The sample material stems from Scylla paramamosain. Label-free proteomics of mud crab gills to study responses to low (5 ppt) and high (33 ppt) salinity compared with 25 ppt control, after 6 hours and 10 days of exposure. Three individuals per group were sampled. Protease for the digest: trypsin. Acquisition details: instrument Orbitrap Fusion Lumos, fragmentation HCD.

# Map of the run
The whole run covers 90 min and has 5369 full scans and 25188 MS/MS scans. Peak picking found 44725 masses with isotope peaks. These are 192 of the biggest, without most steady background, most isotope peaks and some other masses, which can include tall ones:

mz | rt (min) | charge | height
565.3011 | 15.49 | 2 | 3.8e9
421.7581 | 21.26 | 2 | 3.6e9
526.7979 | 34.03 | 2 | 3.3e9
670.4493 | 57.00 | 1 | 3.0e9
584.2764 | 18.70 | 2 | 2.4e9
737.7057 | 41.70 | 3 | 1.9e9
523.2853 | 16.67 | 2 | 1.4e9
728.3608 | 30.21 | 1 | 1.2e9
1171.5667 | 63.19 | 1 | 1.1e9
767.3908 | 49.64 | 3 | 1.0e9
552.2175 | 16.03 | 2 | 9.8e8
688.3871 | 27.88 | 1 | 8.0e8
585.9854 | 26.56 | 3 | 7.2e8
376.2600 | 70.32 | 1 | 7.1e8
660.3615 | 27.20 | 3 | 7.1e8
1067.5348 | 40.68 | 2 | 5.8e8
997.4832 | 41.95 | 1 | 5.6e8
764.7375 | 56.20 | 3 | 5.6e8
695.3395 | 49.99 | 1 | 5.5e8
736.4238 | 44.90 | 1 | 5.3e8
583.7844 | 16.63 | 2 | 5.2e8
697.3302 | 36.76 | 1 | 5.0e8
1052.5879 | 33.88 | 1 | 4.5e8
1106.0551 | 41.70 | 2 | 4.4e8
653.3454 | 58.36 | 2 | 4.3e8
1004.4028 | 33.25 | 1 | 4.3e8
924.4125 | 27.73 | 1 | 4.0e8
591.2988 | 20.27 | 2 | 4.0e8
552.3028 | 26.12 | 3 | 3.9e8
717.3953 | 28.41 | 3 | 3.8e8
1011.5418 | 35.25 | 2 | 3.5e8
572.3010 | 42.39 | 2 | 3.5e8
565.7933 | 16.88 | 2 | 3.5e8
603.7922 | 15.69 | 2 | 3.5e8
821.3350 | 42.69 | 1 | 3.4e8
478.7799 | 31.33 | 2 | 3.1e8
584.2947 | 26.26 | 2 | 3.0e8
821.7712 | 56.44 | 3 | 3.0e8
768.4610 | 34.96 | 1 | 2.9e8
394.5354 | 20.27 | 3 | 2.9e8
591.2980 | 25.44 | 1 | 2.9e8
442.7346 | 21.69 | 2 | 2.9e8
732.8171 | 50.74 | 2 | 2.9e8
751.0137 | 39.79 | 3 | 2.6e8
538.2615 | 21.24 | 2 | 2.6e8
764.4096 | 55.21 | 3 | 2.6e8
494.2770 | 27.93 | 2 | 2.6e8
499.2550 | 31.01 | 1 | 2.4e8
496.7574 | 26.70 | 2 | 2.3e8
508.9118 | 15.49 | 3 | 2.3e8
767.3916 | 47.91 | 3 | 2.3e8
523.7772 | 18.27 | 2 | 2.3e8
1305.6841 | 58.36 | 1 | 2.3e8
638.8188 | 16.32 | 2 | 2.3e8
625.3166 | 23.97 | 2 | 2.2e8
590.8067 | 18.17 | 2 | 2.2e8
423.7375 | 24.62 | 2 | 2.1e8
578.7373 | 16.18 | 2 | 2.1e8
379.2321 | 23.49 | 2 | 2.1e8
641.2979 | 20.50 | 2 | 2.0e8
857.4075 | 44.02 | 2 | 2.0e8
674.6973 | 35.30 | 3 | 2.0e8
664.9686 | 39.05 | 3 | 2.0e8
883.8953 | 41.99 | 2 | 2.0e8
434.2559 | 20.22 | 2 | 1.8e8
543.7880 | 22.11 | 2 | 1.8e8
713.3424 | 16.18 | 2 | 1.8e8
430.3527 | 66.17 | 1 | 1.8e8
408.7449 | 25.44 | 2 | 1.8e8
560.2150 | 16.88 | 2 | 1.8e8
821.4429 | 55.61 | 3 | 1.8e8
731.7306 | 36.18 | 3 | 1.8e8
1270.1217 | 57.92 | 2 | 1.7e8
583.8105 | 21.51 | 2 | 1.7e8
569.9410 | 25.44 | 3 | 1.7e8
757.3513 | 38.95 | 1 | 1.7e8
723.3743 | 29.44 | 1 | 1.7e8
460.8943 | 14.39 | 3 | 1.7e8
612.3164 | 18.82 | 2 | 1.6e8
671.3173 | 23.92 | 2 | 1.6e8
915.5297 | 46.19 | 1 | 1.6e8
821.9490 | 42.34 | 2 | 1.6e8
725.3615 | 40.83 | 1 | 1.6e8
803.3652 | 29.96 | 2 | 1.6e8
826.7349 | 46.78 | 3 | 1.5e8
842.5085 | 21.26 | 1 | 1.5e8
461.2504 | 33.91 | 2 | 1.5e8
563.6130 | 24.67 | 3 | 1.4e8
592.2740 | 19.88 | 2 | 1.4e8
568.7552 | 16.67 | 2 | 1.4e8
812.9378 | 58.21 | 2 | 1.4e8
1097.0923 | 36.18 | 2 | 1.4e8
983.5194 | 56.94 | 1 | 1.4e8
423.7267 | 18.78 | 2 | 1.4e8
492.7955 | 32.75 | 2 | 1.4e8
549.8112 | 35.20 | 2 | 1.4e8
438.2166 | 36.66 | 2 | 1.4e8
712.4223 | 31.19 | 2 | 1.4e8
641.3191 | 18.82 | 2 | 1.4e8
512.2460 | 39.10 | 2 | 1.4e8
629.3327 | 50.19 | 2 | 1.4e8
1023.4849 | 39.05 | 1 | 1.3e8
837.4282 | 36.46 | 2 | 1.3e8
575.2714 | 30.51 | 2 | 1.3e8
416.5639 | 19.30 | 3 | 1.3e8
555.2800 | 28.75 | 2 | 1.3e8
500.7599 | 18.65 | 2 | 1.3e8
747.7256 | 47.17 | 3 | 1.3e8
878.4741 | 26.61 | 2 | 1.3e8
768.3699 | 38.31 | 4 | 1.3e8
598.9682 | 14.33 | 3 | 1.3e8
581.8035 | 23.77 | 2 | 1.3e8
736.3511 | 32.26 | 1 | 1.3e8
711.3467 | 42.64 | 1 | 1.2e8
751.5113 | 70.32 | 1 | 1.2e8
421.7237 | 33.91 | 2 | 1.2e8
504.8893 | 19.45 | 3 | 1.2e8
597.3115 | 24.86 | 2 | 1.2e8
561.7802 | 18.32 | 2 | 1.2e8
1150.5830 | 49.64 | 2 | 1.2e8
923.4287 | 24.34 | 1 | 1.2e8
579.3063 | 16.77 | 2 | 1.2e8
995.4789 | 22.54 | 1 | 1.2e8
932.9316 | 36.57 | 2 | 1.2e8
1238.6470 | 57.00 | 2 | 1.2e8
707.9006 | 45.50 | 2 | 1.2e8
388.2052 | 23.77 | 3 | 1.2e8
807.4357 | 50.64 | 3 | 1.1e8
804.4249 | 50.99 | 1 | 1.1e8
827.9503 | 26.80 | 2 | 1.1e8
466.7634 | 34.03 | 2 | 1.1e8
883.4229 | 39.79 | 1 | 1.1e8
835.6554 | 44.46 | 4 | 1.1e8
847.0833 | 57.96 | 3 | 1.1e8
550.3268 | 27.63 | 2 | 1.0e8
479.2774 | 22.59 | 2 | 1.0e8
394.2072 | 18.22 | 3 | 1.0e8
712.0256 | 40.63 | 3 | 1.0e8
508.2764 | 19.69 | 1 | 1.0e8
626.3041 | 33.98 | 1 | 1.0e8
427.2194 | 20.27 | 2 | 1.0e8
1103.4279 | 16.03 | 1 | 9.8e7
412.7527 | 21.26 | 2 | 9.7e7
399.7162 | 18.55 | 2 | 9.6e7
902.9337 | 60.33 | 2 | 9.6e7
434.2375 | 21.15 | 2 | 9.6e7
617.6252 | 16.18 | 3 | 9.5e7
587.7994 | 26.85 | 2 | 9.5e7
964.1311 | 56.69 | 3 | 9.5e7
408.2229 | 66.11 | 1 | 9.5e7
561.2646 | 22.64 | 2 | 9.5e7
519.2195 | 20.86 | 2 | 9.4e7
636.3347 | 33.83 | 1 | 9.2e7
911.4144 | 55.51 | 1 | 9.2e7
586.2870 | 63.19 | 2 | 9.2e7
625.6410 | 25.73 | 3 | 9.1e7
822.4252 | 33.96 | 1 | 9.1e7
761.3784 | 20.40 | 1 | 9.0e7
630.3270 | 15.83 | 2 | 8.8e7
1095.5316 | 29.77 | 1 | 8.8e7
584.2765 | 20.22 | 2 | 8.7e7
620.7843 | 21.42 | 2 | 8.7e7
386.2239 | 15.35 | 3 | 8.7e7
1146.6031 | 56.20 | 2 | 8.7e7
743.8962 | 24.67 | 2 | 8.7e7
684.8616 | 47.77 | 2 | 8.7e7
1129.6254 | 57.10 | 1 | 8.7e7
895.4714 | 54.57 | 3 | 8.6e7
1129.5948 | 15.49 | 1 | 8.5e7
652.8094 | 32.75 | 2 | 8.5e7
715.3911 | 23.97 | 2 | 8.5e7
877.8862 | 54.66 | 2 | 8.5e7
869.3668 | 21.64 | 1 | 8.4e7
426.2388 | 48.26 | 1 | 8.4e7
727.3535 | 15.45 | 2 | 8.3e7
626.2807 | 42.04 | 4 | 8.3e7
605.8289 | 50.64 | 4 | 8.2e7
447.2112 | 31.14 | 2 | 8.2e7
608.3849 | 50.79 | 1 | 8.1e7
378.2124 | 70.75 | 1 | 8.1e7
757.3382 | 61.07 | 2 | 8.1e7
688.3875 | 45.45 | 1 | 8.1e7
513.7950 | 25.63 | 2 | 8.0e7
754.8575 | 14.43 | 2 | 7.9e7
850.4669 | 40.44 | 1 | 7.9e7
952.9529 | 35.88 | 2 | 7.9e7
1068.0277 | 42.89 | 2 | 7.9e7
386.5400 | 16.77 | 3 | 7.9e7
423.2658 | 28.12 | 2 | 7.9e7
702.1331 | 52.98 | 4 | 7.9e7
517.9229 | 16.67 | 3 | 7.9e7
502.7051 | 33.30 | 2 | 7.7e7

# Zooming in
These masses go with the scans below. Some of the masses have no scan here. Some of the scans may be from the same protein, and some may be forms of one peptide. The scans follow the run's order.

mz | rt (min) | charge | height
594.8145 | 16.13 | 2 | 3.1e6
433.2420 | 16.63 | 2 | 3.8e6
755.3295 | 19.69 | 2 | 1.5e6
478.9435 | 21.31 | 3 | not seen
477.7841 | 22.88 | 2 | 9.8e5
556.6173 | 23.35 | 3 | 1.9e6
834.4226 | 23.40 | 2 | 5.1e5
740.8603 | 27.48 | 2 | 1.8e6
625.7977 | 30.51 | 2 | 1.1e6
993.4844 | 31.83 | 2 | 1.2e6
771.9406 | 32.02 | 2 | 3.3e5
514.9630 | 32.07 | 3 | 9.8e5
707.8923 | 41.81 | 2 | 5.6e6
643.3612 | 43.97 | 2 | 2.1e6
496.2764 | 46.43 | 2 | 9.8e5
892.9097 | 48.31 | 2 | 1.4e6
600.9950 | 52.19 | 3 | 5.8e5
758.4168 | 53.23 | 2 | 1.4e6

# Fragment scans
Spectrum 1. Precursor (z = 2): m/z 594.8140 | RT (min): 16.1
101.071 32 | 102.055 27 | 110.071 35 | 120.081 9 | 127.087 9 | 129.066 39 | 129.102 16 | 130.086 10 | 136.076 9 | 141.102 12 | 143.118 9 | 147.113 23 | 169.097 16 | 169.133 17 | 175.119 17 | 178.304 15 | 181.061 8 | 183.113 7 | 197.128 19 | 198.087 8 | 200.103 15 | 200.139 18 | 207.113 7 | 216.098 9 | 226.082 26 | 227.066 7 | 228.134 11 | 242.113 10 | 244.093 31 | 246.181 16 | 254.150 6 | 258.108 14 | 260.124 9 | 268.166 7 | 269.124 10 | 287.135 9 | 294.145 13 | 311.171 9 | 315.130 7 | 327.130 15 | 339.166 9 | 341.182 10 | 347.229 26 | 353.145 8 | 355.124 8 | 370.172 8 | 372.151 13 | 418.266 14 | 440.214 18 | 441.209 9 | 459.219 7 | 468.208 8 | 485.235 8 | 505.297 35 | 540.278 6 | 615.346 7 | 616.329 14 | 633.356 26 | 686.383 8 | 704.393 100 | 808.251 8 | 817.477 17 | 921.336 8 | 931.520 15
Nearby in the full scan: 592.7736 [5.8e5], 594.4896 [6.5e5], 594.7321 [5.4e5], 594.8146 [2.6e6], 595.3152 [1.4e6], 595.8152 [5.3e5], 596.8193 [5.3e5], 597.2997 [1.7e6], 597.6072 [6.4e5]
Explained peaks: 101.071 a2, 102.055 immonium E, 129.066 b2, 129.102 y1-H2O, 130.086 y1-NH3, 147.113 y1, 198.087 int(QS-H2O), 200.103 int(AQ), 200.139 int(NI-CO), 216.098 int(QS), 226.082 int(EN-H2O), 228.134 int(NI), 242.113 int(SAT-H2O), 244.093 int(EN), 246.181 y2, 258.108 b3, 260.124 int(SAT), 269.124 int(AQS-H2O), 287.135 int(AQS), 315.130 int(AEN), 347.229 y3, 355.124 b4-NH3, 372.151 b4, 418.266 y4, 468.208 b5-NH3, 485.235 b5, 505.297 y5, 615.346 y6-H2O, 616.329 y6-NH3, 633.356 y6, 686.383 y7-H2O, 704.393 y7, 817.477 y8, 931.520 y9
Proposed peptides:
* GAENIAQSATVK [secure]
Source protein: DJ-1/PfpI domain-containing protein (O3P69_004579, A0AAW0UG84)

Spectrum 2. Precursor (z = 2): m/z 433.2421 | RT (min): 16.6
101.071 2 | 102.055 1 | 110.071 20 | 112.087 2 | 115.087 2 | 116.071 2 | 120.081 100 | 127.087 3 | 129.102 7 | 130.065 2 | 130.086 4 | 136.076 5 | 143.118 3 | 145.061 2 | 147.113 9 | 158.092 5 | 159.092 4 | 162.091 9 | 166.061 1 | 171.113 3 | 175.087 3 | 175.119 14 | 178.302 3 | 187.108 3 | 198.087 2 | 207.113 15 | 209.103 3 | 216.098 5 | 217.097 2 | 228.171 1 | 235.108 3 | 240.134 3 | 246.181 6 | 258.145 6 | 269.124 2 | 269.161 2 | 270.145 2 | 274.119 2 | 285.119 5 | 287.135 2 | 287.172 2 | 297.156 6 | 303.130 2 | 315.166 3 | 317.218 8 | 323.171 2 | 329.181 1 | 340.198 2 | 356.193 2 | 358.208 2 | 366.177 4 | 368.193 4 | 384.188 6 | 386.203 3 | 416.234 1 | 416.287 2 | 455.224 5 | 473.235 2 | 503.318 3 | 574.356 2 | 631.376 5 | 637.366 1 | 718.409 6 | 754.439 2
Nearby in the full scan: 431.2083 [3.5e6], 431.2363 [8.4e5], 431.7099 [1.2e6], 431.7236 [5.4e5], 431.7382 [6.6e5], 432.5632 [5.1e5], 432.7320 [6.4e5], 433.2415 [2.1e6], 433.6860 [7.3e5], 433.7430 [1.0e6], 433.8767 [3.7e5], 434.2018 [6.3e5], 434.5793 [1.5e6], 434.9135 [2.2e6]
Explained peaks: 120.081 immonium F, 129.102 y1-H2O, 130.086 y1-NH3, 143.118 int(VA-CO), 145.061 int(SG), 147.113 y1, 171.113 int(VA), 187.108 int(SV), 198.087 int(SGA-H2O), 207.113 a2, 216.098 int(SGA), 217.097 b2-H2O, 228.171 y2-H2O, 235.108 b2, 240.134 int(ASV-H2O), 246.181 y2, 258.145 int(ASV), 274.119 b3-H2O, 303.130 int(SGAS), 315.166 int(GASV), 317.218 y3, 329.181 int(ASVA), 416.287 y4, 503.318 y5, 574.356 y6, 631.376 y7, 718.409 y8
Proposed peptides:
* FSGASVAVK [secure]
Source protein: superoxide dismutase (D2KHX0)

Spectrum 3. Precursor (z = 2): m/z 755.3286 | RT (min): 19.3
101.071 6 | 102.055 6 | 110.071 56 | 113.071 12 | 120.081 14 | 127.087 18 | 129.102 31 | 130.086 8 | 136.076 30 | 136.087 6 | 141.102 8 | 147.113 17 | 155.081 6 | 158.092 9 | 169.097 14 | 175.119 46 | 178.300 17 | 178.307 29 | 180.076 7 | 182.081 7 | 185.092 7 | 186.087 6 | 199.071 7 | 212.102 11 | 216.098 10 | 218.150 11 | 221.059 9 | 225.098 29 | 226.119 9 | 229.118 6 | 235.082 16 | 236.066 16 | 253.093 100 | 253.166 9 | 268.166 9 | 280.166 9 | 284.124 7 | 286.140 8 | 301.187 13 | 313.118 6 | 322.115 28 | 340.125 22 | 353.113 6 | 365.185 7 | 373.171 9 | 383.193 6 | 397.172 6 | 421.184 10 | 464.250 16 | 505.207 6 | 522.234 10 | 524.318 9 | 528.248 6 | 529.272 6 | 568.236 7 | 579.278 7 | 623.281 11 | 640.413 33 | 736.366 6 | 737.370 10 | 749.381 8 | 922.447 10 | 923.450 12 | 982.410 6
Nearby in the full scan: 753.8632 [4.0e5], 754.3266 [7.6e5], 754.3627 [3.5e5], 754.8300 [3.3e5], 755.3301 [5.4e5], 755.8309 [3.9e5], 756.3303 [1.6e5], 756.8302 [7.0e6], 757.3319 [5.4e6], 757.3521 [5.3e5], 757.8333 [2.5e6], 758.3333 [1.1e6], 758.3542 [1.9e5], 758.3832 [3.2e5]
Explained peaks: 102.055 immonium E, 110.071 immonium H, 129.102 y1-H2O, 130.086 y1-NH3, 136.076 immonium Y, 147.113 y1, 218.150 y2, 225.098 a2, 235.082 b2-H2O, 253.093 b2, 286.140 int(GLD), 301.187 y3-CH4SO, 322.115 b3-H2O, 340.125 b3, 365.185 y3, 421.184 b4-H2O, 464.250 y4-CH4SO, 528.248 y4, 568.236 b5, 579.278 y5-CH4SO, 749.381 y7-CH4SO, 982.410 b9
Proposed peptides:
* DHSVEEGLDYM[+15.9949]AK [secure]
Source protein: Delta(3,5)-Delta(2,4)-dienoyl-CoA isomerase, mitochondrial (O3P69_019422, A0AAW0SZT9)

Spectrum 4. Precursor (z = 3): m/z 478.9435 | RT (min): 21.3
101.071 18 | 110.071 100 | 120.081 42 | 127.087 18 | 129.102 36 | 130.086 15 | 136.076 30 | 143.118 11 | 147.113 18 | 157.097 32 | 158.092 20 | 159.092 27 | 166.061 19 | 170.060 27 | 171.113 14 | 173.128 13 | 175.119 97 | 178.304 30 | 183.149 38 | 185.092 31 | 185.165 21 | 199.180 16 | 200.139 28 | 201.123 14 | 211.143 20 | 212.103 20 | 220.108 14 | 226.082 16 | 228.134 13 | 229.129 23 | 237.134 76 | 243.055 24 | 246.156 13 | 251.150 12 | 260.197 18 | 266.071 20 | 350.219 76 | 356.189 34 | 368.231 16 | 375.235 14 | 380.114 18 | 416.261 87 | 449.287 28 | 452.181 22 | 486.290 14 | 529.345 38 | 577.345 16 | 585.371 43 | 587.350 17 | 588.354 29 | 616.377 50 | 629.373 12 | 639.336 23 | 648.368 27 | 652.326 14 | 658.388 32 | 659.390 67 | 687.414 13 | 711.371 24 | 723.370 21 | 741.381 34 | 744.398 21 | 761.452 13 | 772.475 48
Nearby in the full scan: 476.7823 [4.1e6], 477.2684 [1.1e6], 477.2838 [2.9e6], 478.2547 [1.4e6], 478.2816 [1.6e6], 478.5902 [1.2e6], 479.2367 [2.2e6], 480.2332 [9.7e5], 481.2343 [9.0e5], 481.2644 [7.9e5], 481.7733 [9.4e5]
Explained peaks: 101.071 immonium Q, 110.071 immonium H, 158.092 y1-NH3, 175.119 y1, 229.129 y2-NH3, 237.134 b2, 246.156 y2, 350.219 b3, 416.261 y4, 449.287 b4, 529.345 y5, 577.345 b5, 616.377 y6
Proposed peptides:
* VHIVQNQSLGLAR [secure]
Source protein: Uncharacterized protein (D2DSX2)

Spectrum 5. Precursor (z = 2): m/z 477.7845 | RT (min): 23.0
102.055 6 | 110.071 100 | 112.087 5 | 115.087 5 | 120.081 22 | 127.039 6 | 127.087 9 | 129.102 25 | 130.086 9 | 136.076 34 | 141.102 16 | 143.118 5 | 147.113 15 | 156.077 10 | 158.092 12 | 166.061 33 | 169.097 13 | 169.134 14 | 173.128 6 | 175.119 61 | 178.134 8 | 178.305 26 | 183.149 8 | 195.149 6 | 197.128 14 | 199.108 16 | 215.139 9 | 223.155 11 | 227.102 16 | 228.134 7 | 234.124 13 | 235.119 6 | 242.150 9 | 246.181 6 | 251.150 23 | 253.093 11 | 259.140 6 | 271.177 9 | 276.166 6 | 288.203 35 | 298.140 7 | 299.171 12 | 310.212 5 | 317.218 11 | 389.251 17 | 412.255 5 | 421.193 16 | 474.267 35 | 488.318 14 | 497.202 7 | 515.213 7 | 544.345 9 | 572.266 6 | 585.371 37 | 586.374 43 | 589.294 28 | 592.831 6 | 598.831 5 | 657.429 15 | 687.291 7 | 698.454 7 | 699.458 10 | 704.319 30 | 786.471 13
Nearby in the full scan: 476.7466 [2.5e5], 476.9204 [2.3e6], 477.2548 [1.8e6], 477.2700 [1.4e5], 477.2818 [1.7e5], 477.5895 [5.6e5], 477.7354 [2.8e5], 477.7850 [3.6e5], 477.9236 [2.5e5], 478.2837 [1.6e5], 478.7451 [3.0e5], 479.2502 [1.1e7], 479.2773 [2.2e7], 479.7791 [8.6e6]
Explained peaks: 102.055 immonium E, 129.102 y1-H2O, 130.086 y1-NH3, 141.102 a2, 147.113 y1, 169.097 b2, 246.181 y2, 298.140 b3, 317.218 y3, 544.345 y6, 657.429 y7, 786.471 y8
Proposed peptides:
* APELGAVAVK [probable]
Source protein: acetyl-CoA C-acetyltransferase (O3P69_011092, A0AAW0STC3)

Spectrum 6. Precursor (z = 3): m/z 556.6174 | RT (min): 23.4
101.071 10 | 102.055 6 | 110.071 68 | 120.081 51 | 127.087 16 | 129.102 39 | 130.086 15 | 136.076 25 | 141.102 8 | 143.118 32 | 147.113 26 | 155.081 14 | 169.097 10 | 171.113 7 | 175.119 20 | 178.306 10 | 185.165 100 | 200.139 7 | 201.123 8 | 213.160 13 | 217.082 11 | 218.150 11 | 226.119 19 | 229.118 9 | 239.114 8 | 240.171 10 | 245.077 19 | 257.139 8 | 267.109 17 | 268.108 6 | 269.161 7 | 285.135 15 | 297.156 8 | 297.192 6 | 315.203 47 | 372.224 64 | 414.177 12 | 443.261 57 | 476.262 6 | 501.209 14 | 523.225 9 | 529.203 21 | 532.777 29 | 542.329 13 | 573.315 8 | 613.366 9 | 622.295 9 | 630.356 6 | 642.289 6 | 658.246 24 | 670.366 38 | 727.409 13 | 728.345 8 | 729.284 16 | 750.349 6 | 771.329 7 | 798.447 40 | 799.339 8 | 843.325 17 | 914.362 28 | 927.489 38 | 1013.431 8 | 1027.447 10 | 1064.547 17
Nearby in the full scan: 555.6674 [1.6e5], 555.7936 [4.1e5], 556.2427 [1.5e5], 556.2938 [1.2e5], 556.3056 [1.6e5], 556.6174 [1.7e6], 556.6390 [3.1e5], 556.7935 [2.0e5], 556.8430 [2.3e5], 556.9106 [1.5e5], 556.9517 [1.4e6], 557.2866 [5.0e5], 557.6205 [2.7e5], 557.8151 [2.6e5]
Explained peaks: 102.055 immonium E, 110.071 immonium H, 120.081 immonium F, 127.087 int(GP-CO), 129.102 y1-H2O, 130.086 y1-NH3, 141.102 int(PA-CO), 143.118 int(AV-CO), 147.113 y1, 155.081 int(GP), 169.097 int(PA), 171.113 int(AV), 185.165 a2, 200.139 y2-H2O, 201.123 y2-NH3, 213.160 b2, 217.082 int(DE-CO), 218.150 y2, 226.119 int(AGP), 229.118 int(ID), 239.114 int(HE-CO), 245.077 int(DE), 257.139 int(FH-CO), 267.109 int(HE), 285.135 int(FH), 297.156 int(AGPA), 297.192 y3-H2O, 315.203 y3, 372.224 y4, 414.177 int(EFH), 443.261 y5, 529.203 int(DEFH), 532.777 y11^2, 542.329 y6, 613.366 y7, 727.409 y8, 728.345 y14^2, 798.447 y9, 927.489 y10, 1064.547 y11
Proposed peptides:
* VIDEFHEANAVAGPAK [secure]
Source protein: Transglutaminase-like domain-containing protein (O3P69_012822, A0AAW0TQQ7)

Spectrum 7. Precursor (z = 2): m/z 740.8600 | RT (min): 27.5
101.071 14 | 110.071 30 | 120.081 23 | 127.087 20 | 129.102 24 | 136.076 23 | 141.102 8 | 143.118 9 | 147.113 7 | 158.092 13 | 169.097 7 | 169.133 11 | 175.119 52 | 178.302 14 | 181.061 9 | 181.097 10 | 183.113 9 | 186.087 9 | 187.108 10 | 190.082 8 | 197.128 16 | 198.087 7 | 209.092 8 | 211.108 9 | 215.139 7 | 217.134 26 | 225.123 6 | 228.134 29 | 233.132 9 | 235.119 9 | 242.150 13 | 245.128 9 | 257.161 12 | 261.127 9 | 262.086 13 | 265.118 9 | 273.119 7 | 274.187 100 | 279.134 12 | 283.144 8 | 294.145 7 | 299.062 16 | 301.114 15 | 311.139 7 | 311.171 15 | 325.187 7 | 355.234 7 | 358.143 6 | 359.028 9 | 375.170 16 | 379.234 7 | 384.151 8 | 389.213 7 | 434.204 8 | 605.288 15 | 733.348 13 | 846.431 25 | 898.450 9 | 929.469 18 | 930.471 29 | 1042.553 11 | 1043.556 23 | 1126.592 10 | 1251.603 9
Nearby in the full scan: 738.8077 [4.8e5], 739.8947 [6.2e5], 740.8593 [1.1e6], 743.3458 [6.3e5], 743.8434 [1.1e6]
Explained peaks: 101.071 immonium Q, 158.092 y1-NH3, 175.119 y1, 211.108 b2-NH3, 228.134 b2, 257.161 y2-NH3, 274.187 y2, 311.171 b3-CH4SO, 358.143 b3-NH3, 375.170 b3, 389.213 y3, 605.288 y5, 733.348 y6, 846.431 y7, 929.469 y8-CH4SO, 1042.553 y9-CH4SO
Proposed peptides:
* LNM[+15.9949]LM[+15.9949]LQSEDVR [secure]
Source protein: Delta(3,5)-Delta(2,4)-dienoyl-CoA isomerase, mitochondrial (O3P69_019422, A0AAW0SZT9)

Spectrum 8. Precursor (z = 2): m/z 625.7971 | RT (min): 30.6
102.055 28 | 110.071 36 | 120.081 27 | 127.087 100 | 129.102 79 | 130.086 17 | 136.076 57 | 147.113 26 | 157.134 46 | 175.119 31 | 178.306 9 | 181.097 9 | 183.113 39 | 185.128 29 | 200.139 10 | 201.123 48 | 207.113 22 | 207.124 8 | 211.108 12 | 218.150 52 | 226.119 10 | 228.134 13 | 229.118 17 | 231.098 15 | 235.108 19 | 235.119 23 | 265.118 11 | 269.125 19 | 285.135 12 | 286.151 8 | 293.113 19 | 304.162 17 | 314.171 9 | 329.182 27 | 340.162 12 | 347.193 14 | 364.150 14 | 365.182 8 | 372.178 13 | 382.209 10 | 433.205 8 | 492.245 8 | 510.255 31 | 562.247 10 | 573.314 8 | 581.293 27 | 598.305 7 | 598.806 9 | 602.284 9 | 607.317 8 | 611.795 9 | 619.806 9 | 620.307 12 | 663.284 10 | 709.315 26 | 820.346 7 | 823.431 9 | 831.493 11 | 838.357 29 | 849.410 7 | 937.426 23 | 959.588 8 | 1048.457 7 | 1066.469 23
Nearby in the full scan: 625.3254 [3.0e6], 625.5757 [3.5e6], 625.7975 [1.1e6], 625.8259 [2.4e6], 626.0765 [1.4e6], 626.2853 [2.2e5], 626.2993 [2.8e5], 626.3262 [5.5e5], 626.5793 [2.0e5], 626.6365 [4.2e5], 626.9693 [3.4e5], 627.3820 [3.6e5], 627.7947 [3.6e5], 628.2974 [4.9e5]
Explained peaks: 102.055 immonium E, 120.081 immonium F, 157.134 a2, 175.119 y1, 185.128 b2, 286.151 y2-H2O, 304.162 y2, 314.171 b3, 433.205 y3, 562.247 y4, 709.315 y5, 820.346 y6-H2O, 838.357 y6, 937.426 y7, 1048.457 y8-H2O, 1066.469 y8
Proposed peptides:
* ALEVEFEEER [secure]
Source protein: glutathione transferase (O3P69_001317, A0AAW0URR1)

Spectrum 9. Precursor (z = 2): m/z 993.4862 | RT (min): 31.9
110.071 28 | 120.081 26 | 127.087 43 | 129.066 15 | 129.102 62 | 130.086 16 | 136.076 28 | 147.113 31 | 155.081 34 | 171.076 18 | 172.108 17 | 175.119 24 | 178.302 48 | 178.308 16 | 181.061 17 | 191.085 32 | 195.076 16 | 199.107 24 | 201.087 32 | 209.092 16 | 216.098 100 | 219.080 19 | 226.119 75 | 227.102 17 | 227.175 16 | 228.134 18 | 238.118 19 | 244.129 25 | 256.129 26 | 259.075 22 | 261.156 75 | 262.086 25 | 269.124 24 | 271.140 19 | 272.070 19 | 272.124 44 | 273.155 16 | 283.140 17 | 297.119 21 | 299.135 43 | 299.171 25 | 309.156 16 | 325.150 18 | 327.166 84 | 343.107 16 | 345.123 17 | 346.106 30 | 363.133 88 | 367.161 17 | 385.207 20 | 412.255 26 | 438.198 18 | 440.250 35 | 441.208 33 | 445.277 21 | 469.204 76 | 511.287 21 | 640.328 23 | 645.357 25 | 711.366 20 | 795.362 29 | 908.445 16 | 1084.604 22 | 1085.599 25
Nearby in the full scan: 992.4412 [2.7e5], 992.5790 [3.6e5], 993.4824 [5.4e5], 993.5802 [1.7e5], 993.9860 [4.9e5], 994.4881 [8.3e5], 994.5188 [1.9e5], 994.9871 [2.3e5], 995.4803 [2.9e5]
Explained peaks: 129.102 y1-H2O, 130.086 y1-NH3, 147.113 y1, 216.098 b2, 226.119 int(APG), 238.118 int(PTG-H2O), 244.129 y2-NH3, 256.129 int(PTG), 261.156 y2, 272.124 int(AEA), 283.140 int(PGAG), 299.135 b3-CH4SO, 299.171 int(AIN), 327.166 int(PTGA), 345.123 b3-H2O, 346.106 b3-NH3, 363.133 b3, 385.207 int(AIAE), 440.250 int(PTGAI), 445.277 y4, 469.204 int(PGAGGE), 511.287 int(PTGAIA), 645.357 y6, 1084.604 y11, 1085.599 y11+i
Proposed peptides:
* TNM[+15.9949]APGAGGEPTGAIAEAINK [favoured]
Source protein: superoxide dismutase (D2KHX0), if the peptide is right

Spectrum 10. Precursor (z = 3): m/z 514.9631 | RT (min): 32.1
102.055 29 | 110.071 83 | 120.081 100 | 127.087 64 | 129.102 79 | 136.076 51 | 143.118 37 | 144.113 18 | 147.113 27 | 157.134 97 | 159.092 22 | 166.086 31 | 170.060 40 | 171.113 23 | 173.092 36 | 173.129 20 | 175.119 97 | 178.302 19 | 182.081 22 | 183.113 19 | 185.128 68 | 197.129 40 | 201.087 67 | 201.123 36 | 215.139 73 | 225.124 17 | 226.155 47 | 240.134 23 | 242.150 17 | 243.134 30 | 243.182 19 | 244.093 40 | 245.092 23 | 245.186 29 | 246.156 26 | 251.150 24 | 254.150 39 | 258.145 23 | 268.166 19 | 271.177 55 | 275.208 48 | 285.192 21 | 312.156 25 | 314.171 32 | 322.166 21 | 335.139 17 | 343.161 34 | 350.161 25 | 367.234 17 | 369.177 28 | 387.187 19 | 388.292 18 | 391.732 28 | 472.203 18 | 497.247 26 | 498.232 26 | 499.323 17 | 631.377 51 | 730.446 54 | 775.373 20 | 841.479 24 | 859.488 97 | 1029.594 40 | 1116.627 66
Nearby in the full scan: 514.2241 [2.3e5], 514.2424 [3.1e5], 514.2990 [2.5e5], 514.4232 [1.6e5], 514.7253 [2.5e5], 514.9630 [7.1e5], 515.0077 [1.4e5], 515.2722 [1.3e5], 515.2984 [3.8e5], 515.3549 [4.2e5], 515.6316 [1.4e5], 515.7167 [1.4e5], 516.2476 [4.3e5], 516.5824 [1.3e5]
Explained peaks: 102.055 immonium E, 129.102 y1-H2O, 147.113 y1, 157.134 a2, 185.128 b2, 240.134 int(LSG-H2O), 258.145 int(LSG), 275.208 y2, 314.171 b3, 343.161 int(VDQ), 387.187 int(ELSG), 388.292 y3, 472.203 int(EVDQ), 499.323 y4-NH3, 631.377 y5, 730.446 y6, 841.479 y7-H2O, 859.488 y7, 1029.594 y9, 1116.627 y10
Proposed peptides:
* LAELSGIEVDQIKK [secure]
Source protein: superoxide dismutase (D2KHX0)

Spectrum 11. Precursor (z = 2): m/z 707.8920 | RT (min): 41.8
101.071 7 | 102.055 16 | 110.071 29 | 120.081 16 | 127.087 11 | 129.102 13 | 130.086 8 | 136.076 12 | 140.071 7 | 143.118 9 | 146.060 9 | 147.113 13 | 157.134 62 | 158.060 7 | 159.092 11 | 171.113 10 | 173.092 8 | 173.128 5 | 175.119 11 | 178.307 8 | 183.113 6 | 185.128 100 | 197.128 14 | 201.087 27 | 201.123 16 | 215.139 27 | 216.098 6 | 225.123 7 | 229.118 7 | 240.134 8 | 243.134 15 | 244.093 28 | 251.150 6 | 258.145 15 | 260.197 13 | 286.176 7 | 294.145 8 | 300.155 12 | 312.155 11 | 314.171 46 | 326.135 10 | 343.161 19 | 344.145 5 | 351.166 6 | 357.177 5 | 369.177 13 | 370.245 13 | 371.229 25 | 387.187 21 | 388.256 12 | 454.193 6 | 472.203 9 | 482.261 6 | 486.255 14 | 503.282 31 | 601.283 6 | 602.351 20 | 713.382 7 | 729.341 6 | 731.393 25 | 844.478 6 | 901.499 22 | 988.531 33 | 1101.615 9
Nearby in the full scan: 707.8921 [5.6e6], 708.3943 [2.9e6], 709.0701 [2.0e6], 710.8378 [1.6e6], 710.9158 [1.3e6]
Against scan 10, the neutral mass is about 128.10 Da lighter. Shared peaks include scan 10's b2, b3 and y1. Moved by the same mass: that scan's y3 to 260.197 (y2 here), y5 to 503.282 (y4 here), y6 to 602.351 (y5 here), y7 to 731.393 (y6 here), y9 to 901.499 (y8 here).
Explained peaks: 101.071 immonium Q, 102.055 immonium E, 129.102 y1-H2O, 130.086 y1-NH3, 143.118 int(GI-CO), 147.113 y1, 157.134 a2, 171.113 int(GI), 173.092 int(AE-CO), 173.128 int(LS-CO), 183.113 int(LS-H2O), 185.128 b2, 201.087 int(AE), 201.123 int(LS), 215.139 int(EL-CO), 216.098 int(DQ-CO), 225.123 int(EL-H2O), 229.118 int(EV), 240.134 int(LSG-H2O), 243.134 int(EL), 244.093 int(DQ), 258.145 int(LSG), 260.197 y2, 286.176 a3, 300.155 int(GIE), 314.171 b3, 326.135 int(EVD-H2O), 343.161 int(VDQ), 344.145 int(EVD), 357.177 int(DQI), 370.245 y3-H2O, 371.229 y3-NH3, 387.187 int(ELSG), 388.256 y3, 472.203 int(EVDQ), 486.255 y4-NH3, 503.282 y4, 602.351 y5, 713.382 y6-H2O, 731.393 y6, 844.478 y7, 901.499 y8, 988.531 y9, 1101.615 y10
Proposed peptides:
* LAELSGIEVDQIK [secure]
Source protein: superoxide dismutase (D2KHX0)

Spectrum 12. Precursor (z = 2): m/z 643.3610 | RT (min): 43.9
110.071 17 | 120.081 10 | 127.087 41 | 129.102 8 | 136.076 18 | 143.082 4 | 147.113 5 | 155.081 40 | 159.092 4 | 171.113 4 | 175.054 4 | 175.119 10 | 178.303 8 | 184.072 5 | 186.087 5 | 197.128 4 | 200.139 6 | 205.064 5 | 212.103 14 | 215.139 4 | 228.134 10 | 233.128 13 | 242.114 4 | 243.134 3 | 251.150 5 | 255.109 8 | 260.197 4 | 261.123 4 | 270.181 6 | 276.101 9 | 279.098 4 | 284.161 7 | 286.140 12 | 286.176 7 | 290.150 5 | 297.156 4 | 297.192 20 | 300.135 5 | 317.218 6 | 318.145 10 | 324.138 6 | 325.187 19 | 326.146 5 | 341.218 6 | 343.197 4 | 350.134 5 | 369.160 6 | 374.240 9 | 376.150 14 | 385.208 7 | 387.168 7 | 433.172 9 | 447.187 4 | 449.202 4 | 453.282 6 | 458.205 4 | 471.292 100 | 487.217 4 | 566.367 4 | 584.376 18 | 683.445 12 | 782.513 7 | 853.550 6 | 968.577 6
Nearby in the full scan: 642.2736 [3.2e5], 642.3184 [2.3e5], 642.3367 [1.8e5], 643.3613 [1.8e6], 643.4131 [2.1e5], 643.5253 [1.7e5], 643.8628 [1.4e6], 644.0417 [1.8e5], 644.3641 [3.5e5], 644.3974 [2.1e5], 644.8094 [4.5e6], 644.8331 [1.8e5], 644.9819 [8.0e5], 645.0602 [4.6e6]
Explained peaks: 127.087 a2, 129.102 y1-H2O, 136.076 immonium Y, 147.113 y1, 155.081 b2, 171.113 int(AV), 212.103 int(PGG), 228.134 int(GGL), 233.128 int(PY-CO), 260.197 y2, 261.123 int(PY), 270.181 int(AVV), 279.098 int(YD), 286.140 int(DAV), 290.150 a3, 300.135 b3-H2O, 317.218 y3, 318.145 b3, 325.187 int(LPGG), 350.134 int(YDA), 374.240 y4, 376.150 int(PYD), 385.208 int(DAVV), 433.172 b4, 447.187 int(PYDA), 449.202 int(YDAV), 471.292 y5, 584.376 y6, 683.445 y7, 782.513 y8, 853.550 y9, 968.577 y10
Proposed peptides:
* GPYDAVVLPGGLK [secure]
Source protein: DJ-1/PfpI domain-containing protein (O3P69_004579, A0AAW0UG84)

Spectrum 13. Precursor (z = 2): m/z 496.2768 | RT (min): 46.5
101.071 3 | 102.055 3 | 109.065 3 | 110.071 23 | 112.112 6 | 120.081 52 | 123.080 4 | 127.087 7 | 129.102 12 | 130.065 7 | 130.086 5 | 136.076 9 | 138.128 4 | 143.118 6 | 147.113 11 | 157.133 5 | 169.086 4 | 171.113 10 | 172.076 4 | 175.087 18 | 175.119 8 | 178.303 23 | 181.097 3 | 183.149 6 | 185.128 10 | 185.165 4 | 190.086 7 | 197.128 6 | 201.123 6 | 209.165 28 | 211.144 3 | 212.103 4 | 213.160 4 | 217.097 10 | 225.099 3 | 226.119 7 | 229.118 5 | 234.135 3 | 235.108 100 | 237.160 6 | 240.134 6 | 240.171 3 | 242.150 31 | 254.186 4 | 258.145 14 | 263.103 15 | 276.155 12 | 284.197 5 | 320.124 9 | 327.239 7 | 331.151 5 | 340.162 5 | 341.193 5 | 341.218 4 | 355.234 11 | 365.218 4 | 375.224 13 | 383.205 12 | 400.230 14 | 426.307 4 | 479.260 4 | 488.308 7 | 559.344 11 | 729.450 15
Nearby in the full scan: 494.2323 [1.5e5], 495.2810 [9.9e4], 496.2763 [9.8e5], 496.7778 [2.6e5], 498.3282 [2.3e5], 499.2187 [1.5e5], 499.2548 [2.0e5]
Explained peaks: 102.055 immonium E, 120.081 immonium F, 129.102 y1-H2O, 130.086 y1-NH3, 147.113 y1, 235.108 a2, 242.150 int(GLA), 258.145 y2-H2O, 263.103 b2, 276.155 y2, 284.197 int(ALV), 320.124 b3, 355.234 int(GLAL), 375.224 y3, 488.308 y4, 559.344 y5, 729.450 y7
Proposed peptides:
* DFGLALVEK [secure]
Source protein: DJ-1/PfpI domain-containing protein (O3P69_004579, A0AAW0UG84)

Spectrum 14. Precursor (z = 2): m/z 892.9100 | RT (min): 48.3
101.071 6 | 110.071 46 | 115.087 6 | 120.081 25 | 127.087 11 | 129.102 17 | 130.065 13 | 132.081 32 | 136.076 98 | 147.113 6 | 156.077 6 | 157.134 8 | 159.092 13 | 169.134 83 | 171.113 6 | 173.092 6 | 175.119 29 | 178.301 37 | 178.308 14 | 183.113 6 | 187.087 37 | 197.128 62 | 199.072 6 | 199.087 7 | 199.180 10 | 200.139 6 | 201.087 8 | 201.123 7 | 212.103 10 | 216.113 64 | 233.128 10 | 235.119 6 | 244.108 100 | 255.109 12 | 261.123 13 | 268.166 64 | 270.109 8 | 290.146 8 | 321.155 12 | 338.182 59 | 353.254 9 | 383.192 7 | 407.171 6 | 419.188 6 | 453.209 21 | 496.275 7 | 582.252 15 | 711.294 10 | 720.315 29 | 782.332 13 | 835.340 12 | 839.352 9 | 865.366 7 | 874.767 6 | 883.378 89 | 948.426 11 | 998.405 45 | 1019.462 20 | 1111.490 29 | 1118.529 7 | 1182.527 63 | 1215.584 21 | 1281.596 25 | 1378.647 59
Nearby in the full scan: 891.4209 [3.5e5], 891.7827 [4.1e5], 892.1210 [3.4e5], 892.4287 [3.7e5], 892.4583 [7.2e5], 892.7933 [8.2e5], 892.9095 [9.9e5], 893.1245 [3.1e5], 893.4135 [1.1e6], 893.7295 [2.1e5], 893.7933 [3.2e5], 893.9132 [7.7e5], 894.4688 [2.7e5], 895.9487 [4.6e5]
Explained peaks: 136.076 immonium Y, 159.092 immonium W, 169.134 int(PV-CO), 171.113 int(VA), 173.092 int(TA), 197.128 int(PV), 201.087 int(AE), 216.113 a2, 233.128 int(YP-CO), 244.108 b2, 261.123 int(YP), 268.166 int(PVA), 321.155 y2-NH3, 338.182 y2, 407.171 b3, 453.209 y3, 496.275 int(PVAID), 582.252 y4, 711.294 y5, 782.332 y6, 865.366 y7-H2O, 883.378 y7, 998.405 y8, 1111.490 y9, 1182.527 y10, 1281.596 y11, 1378.647 y12
Proposed peptides:
* GWYPVAIDTAEEDRY [secure]
Source protein: C-type lectin domain-containing protein (O3P69_014646, A0AAW0TXA8)

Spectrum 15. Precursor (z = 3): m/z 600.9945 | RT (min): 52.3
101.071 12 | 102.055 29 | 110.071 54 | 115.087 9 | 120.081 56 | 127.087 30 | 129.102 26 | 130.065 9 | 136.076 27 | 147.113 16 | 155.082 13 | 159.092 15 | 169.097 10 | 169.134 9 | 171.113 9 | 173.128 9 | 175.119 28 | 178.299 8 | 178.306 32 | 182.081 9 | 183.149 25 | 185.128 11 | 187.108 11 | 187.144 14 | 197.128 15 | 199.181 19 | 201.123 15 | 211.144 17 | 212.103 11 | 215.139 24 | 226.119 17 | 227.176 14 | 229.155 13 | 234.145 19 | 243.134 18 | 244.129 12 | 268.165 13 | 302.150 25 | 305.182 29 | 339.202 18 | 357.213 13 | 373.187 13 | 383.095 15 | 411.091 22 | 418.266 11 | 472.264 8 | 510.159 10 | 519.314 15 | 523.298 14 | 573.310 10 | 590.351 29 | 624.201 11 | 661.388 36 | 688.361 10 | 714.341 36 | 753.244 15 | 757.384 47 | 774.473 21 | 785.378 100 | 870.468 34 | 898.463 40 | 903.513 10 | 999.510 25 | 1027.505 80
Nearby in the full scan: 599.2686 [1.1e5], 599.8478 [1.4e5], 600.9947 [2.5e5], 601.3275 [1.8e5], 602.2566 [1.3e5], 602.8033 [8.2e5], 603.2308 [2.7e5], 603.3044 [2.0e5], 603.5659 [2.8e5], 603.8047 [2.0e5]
Explained peaks: 102.055 a1, 129.102 y1-H2O, 147.113 y1, 201.123 y4-NH3^2, 226.119 int(AAT-H2O), 234.145 y2, 244.129 int(AAT), 305.182 y3, 357.213 int(LAAT), 418.266 y4, 519.314 y5, 590.351 y6, 661.388 y7, 714.341 b6, 757.384 a7, 774.473 y8, 785.378 b7, 870.468 a8, 898.463 b8, 903.513 y9, 999.510 a9, 1027.505 b9
Proposed peptides:
* ERLEEGALELAATIASK [secure]
Source protein: Delta(3,5)-Delta(2,4)-dienoyl-CoA isomerase, mitochondrial (O3P69_019422, A0AAW0SZT9)

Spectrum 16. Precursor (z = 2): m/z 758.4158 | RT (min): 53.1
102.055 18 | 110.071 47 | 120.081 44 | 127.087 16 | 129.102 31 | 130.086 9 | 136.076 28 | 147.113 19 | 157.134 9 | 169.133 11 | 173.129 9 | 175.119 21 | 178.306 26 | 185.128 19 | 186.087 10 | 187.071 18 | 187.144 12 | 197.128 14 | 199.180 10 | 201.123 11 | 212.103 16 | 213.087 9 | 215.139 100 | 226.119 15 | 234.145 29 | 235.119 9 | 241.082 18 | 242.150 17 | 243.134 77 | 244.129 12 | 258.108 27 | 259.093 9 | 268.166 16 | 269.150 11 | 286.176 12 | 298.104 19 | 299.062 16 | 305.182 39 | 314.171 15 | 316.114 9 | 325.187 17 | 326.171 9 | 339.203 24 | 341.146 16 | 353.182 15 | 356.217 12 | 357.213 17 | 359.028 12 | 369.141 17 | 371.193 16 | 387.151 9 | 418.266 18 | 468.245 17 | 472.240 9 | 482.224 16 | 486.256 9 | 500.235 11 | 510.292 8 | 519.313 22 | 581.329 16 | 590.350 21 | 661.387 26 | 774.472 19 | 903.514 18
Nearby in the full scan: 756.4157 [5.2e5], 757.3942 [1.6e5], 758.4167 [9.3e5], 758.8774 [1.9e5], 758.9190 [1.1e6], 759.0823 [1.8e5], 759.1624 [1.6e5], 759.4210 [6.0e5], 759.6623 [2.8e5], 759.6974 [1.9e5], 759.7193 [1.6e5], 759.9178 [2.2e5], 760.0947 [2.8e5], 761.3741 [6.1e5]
Relative to scan 15, the neutral mass is about 285.14 Da lighter. Recurring here: scan 15's y2, y3, y4, y5, y6, y7, y8 and y9. Shifted by that mass: scan 15's b7 to 500.235 (b5 here).
Explained peaks: 102.055 immonium E, 129.102 y1-H2O, 130.086 y1-NH3, 147.113 y1, 215.139 a2, 226.119 int(AAT-H2O), 234.145 y2, 242.150 int(GAL), 243.134 b2, 244.129 int(AAT), 258.108 int(EGA), 268.166 int(ATI-H2O), 286.176 int(ATI), 298.104 int(EEG-H2O), 305.182 y3, 314.171 int(ALE), 316.114 int(EEG), 356.217 int(LEL), 357.213 int(LAAT), 371.193 int(EGAL), 387.151 int(EEGA), 418.266 y4, 472.240 a5, 482.224 b5-H2O, 500.235 b5, 519.313 y5, 590.350 y6, 661.387 y7, 774.472 y8, 903.514 y9
Proposed peptides:
* LEEGALELAATIASK [secure]
Source protein: Delta(3,5)-Delta(2,4)-dienoyl-CoA isomerase, mitochondrial (O3P69_019422, A0AAW0SZT9)

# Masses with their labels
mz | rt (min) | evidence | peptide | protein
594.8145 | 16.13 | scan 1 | GAENIAQSATVK | DJ-1/PfpI domain-containing protein (A0AAW0UG84)
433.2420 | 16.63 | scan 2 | FSGASVAVK | superoxide dismutase (D2KHX0)
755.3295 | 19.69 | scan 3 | DHSVEEGLDYM[+15.9949]AK | Delta(3,5)-Delta(2,4)-dienoyl-CoA isomerase, mitochondrial (A0AAW0SZT9)
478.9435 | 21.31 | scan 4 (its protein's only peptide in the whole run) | VHIVQNQSLGLAR | Uncharacterized protein (D2DSX2) (rests on one peptide)
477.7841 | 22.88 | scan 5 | APELGAVAVK | acetyl-CoA C-acetyltransferase (A0AAW0STC3)
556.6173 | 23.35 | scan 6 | VIDEFHEANAVAGPAK | Transglutaminase-like domain-containing protein (A0AAW0TQQ7)
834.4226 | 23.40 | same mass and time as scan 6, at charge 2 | VIDEFHEANAVAGPAK | Transglutaminase-like domain-containing protein (A0AAW0TQQ7)
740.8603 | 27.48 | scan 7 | LNM[+15.9949]LM[+15.9949]LQSEDVR | Delta(3,5)-Delta(2,4)-dienoyl-CoA isomerase, mitochondrial (A0AAW0SZT9)
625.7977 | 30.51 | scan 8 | ALEVEFEEER | glutathione transferase (A0AAW0URR1)
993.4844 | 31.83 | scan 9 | TNM[+15.9949]APGAGGEPTGAIAEAINK (uncertain) | superoxide dismutase (D2KHX0), if the peptide is right
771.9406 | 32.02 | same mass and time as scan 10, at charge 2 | LAELSGIEVDQIKK | superoxide dismutase (D2KHX0)
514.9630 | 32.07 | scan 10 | LAELSGIEVDQIKK | superoxide dismutase (D2KHX0)
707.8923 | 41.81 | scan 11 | LAELSGIEVDQIK | superoxide dismutase (D2KHX0)
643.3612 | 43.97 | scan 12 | GPYDAVVLPGGLK | DJ-1/PfpI domain-containing protein (A0AAW0UG84)
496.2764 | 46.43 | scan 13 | DFGLALVEK | DJ-1/PfpI domain-containing protein (A0AAW0UG84)
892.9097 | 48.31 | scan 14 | GWYPVAIDTAEEDRY | C-type lectin domain-containing protein (A0AAW0TXA8)
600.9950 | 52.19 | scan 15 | ERLEEGALELAATIASK | Delta(3,5)-Delta(2,4)-dienoyl-CoA isomerase, mitochondrial (A0AAW0SZT9)
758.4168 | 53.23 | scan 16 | LEEGALELAATIASK | Delta(3,5)-Delta(2,4)-dienoyl-CoA isomerase, mitochondrial (A0AAW0SZT9)

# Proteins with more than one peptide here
- Scans 1, 12 and 13: 3 peptides of DJ-1/PfpI domain-containing protein (O3P69_004579, A0AAW0UG84). These scans cover residues 14-38 and 113-121 of its 138 residues.
- Scans 2, 10 and 11: 3 peptides of superoxide dismutase (D2KHX0). These scans cover residues 15-28 and 195-203 of its 286 residues. Scan 9 may belong here too.
- Scans 3, 7, 15 and 16: 4 peptides of Delta(3,5)-Delta(2,4)-dienoyl-CoA isomerase, mitochondrial (O3P69_019422, A0AAW0SZT9). These scans cover residues 240-256 and 273-297 of its 316 residues.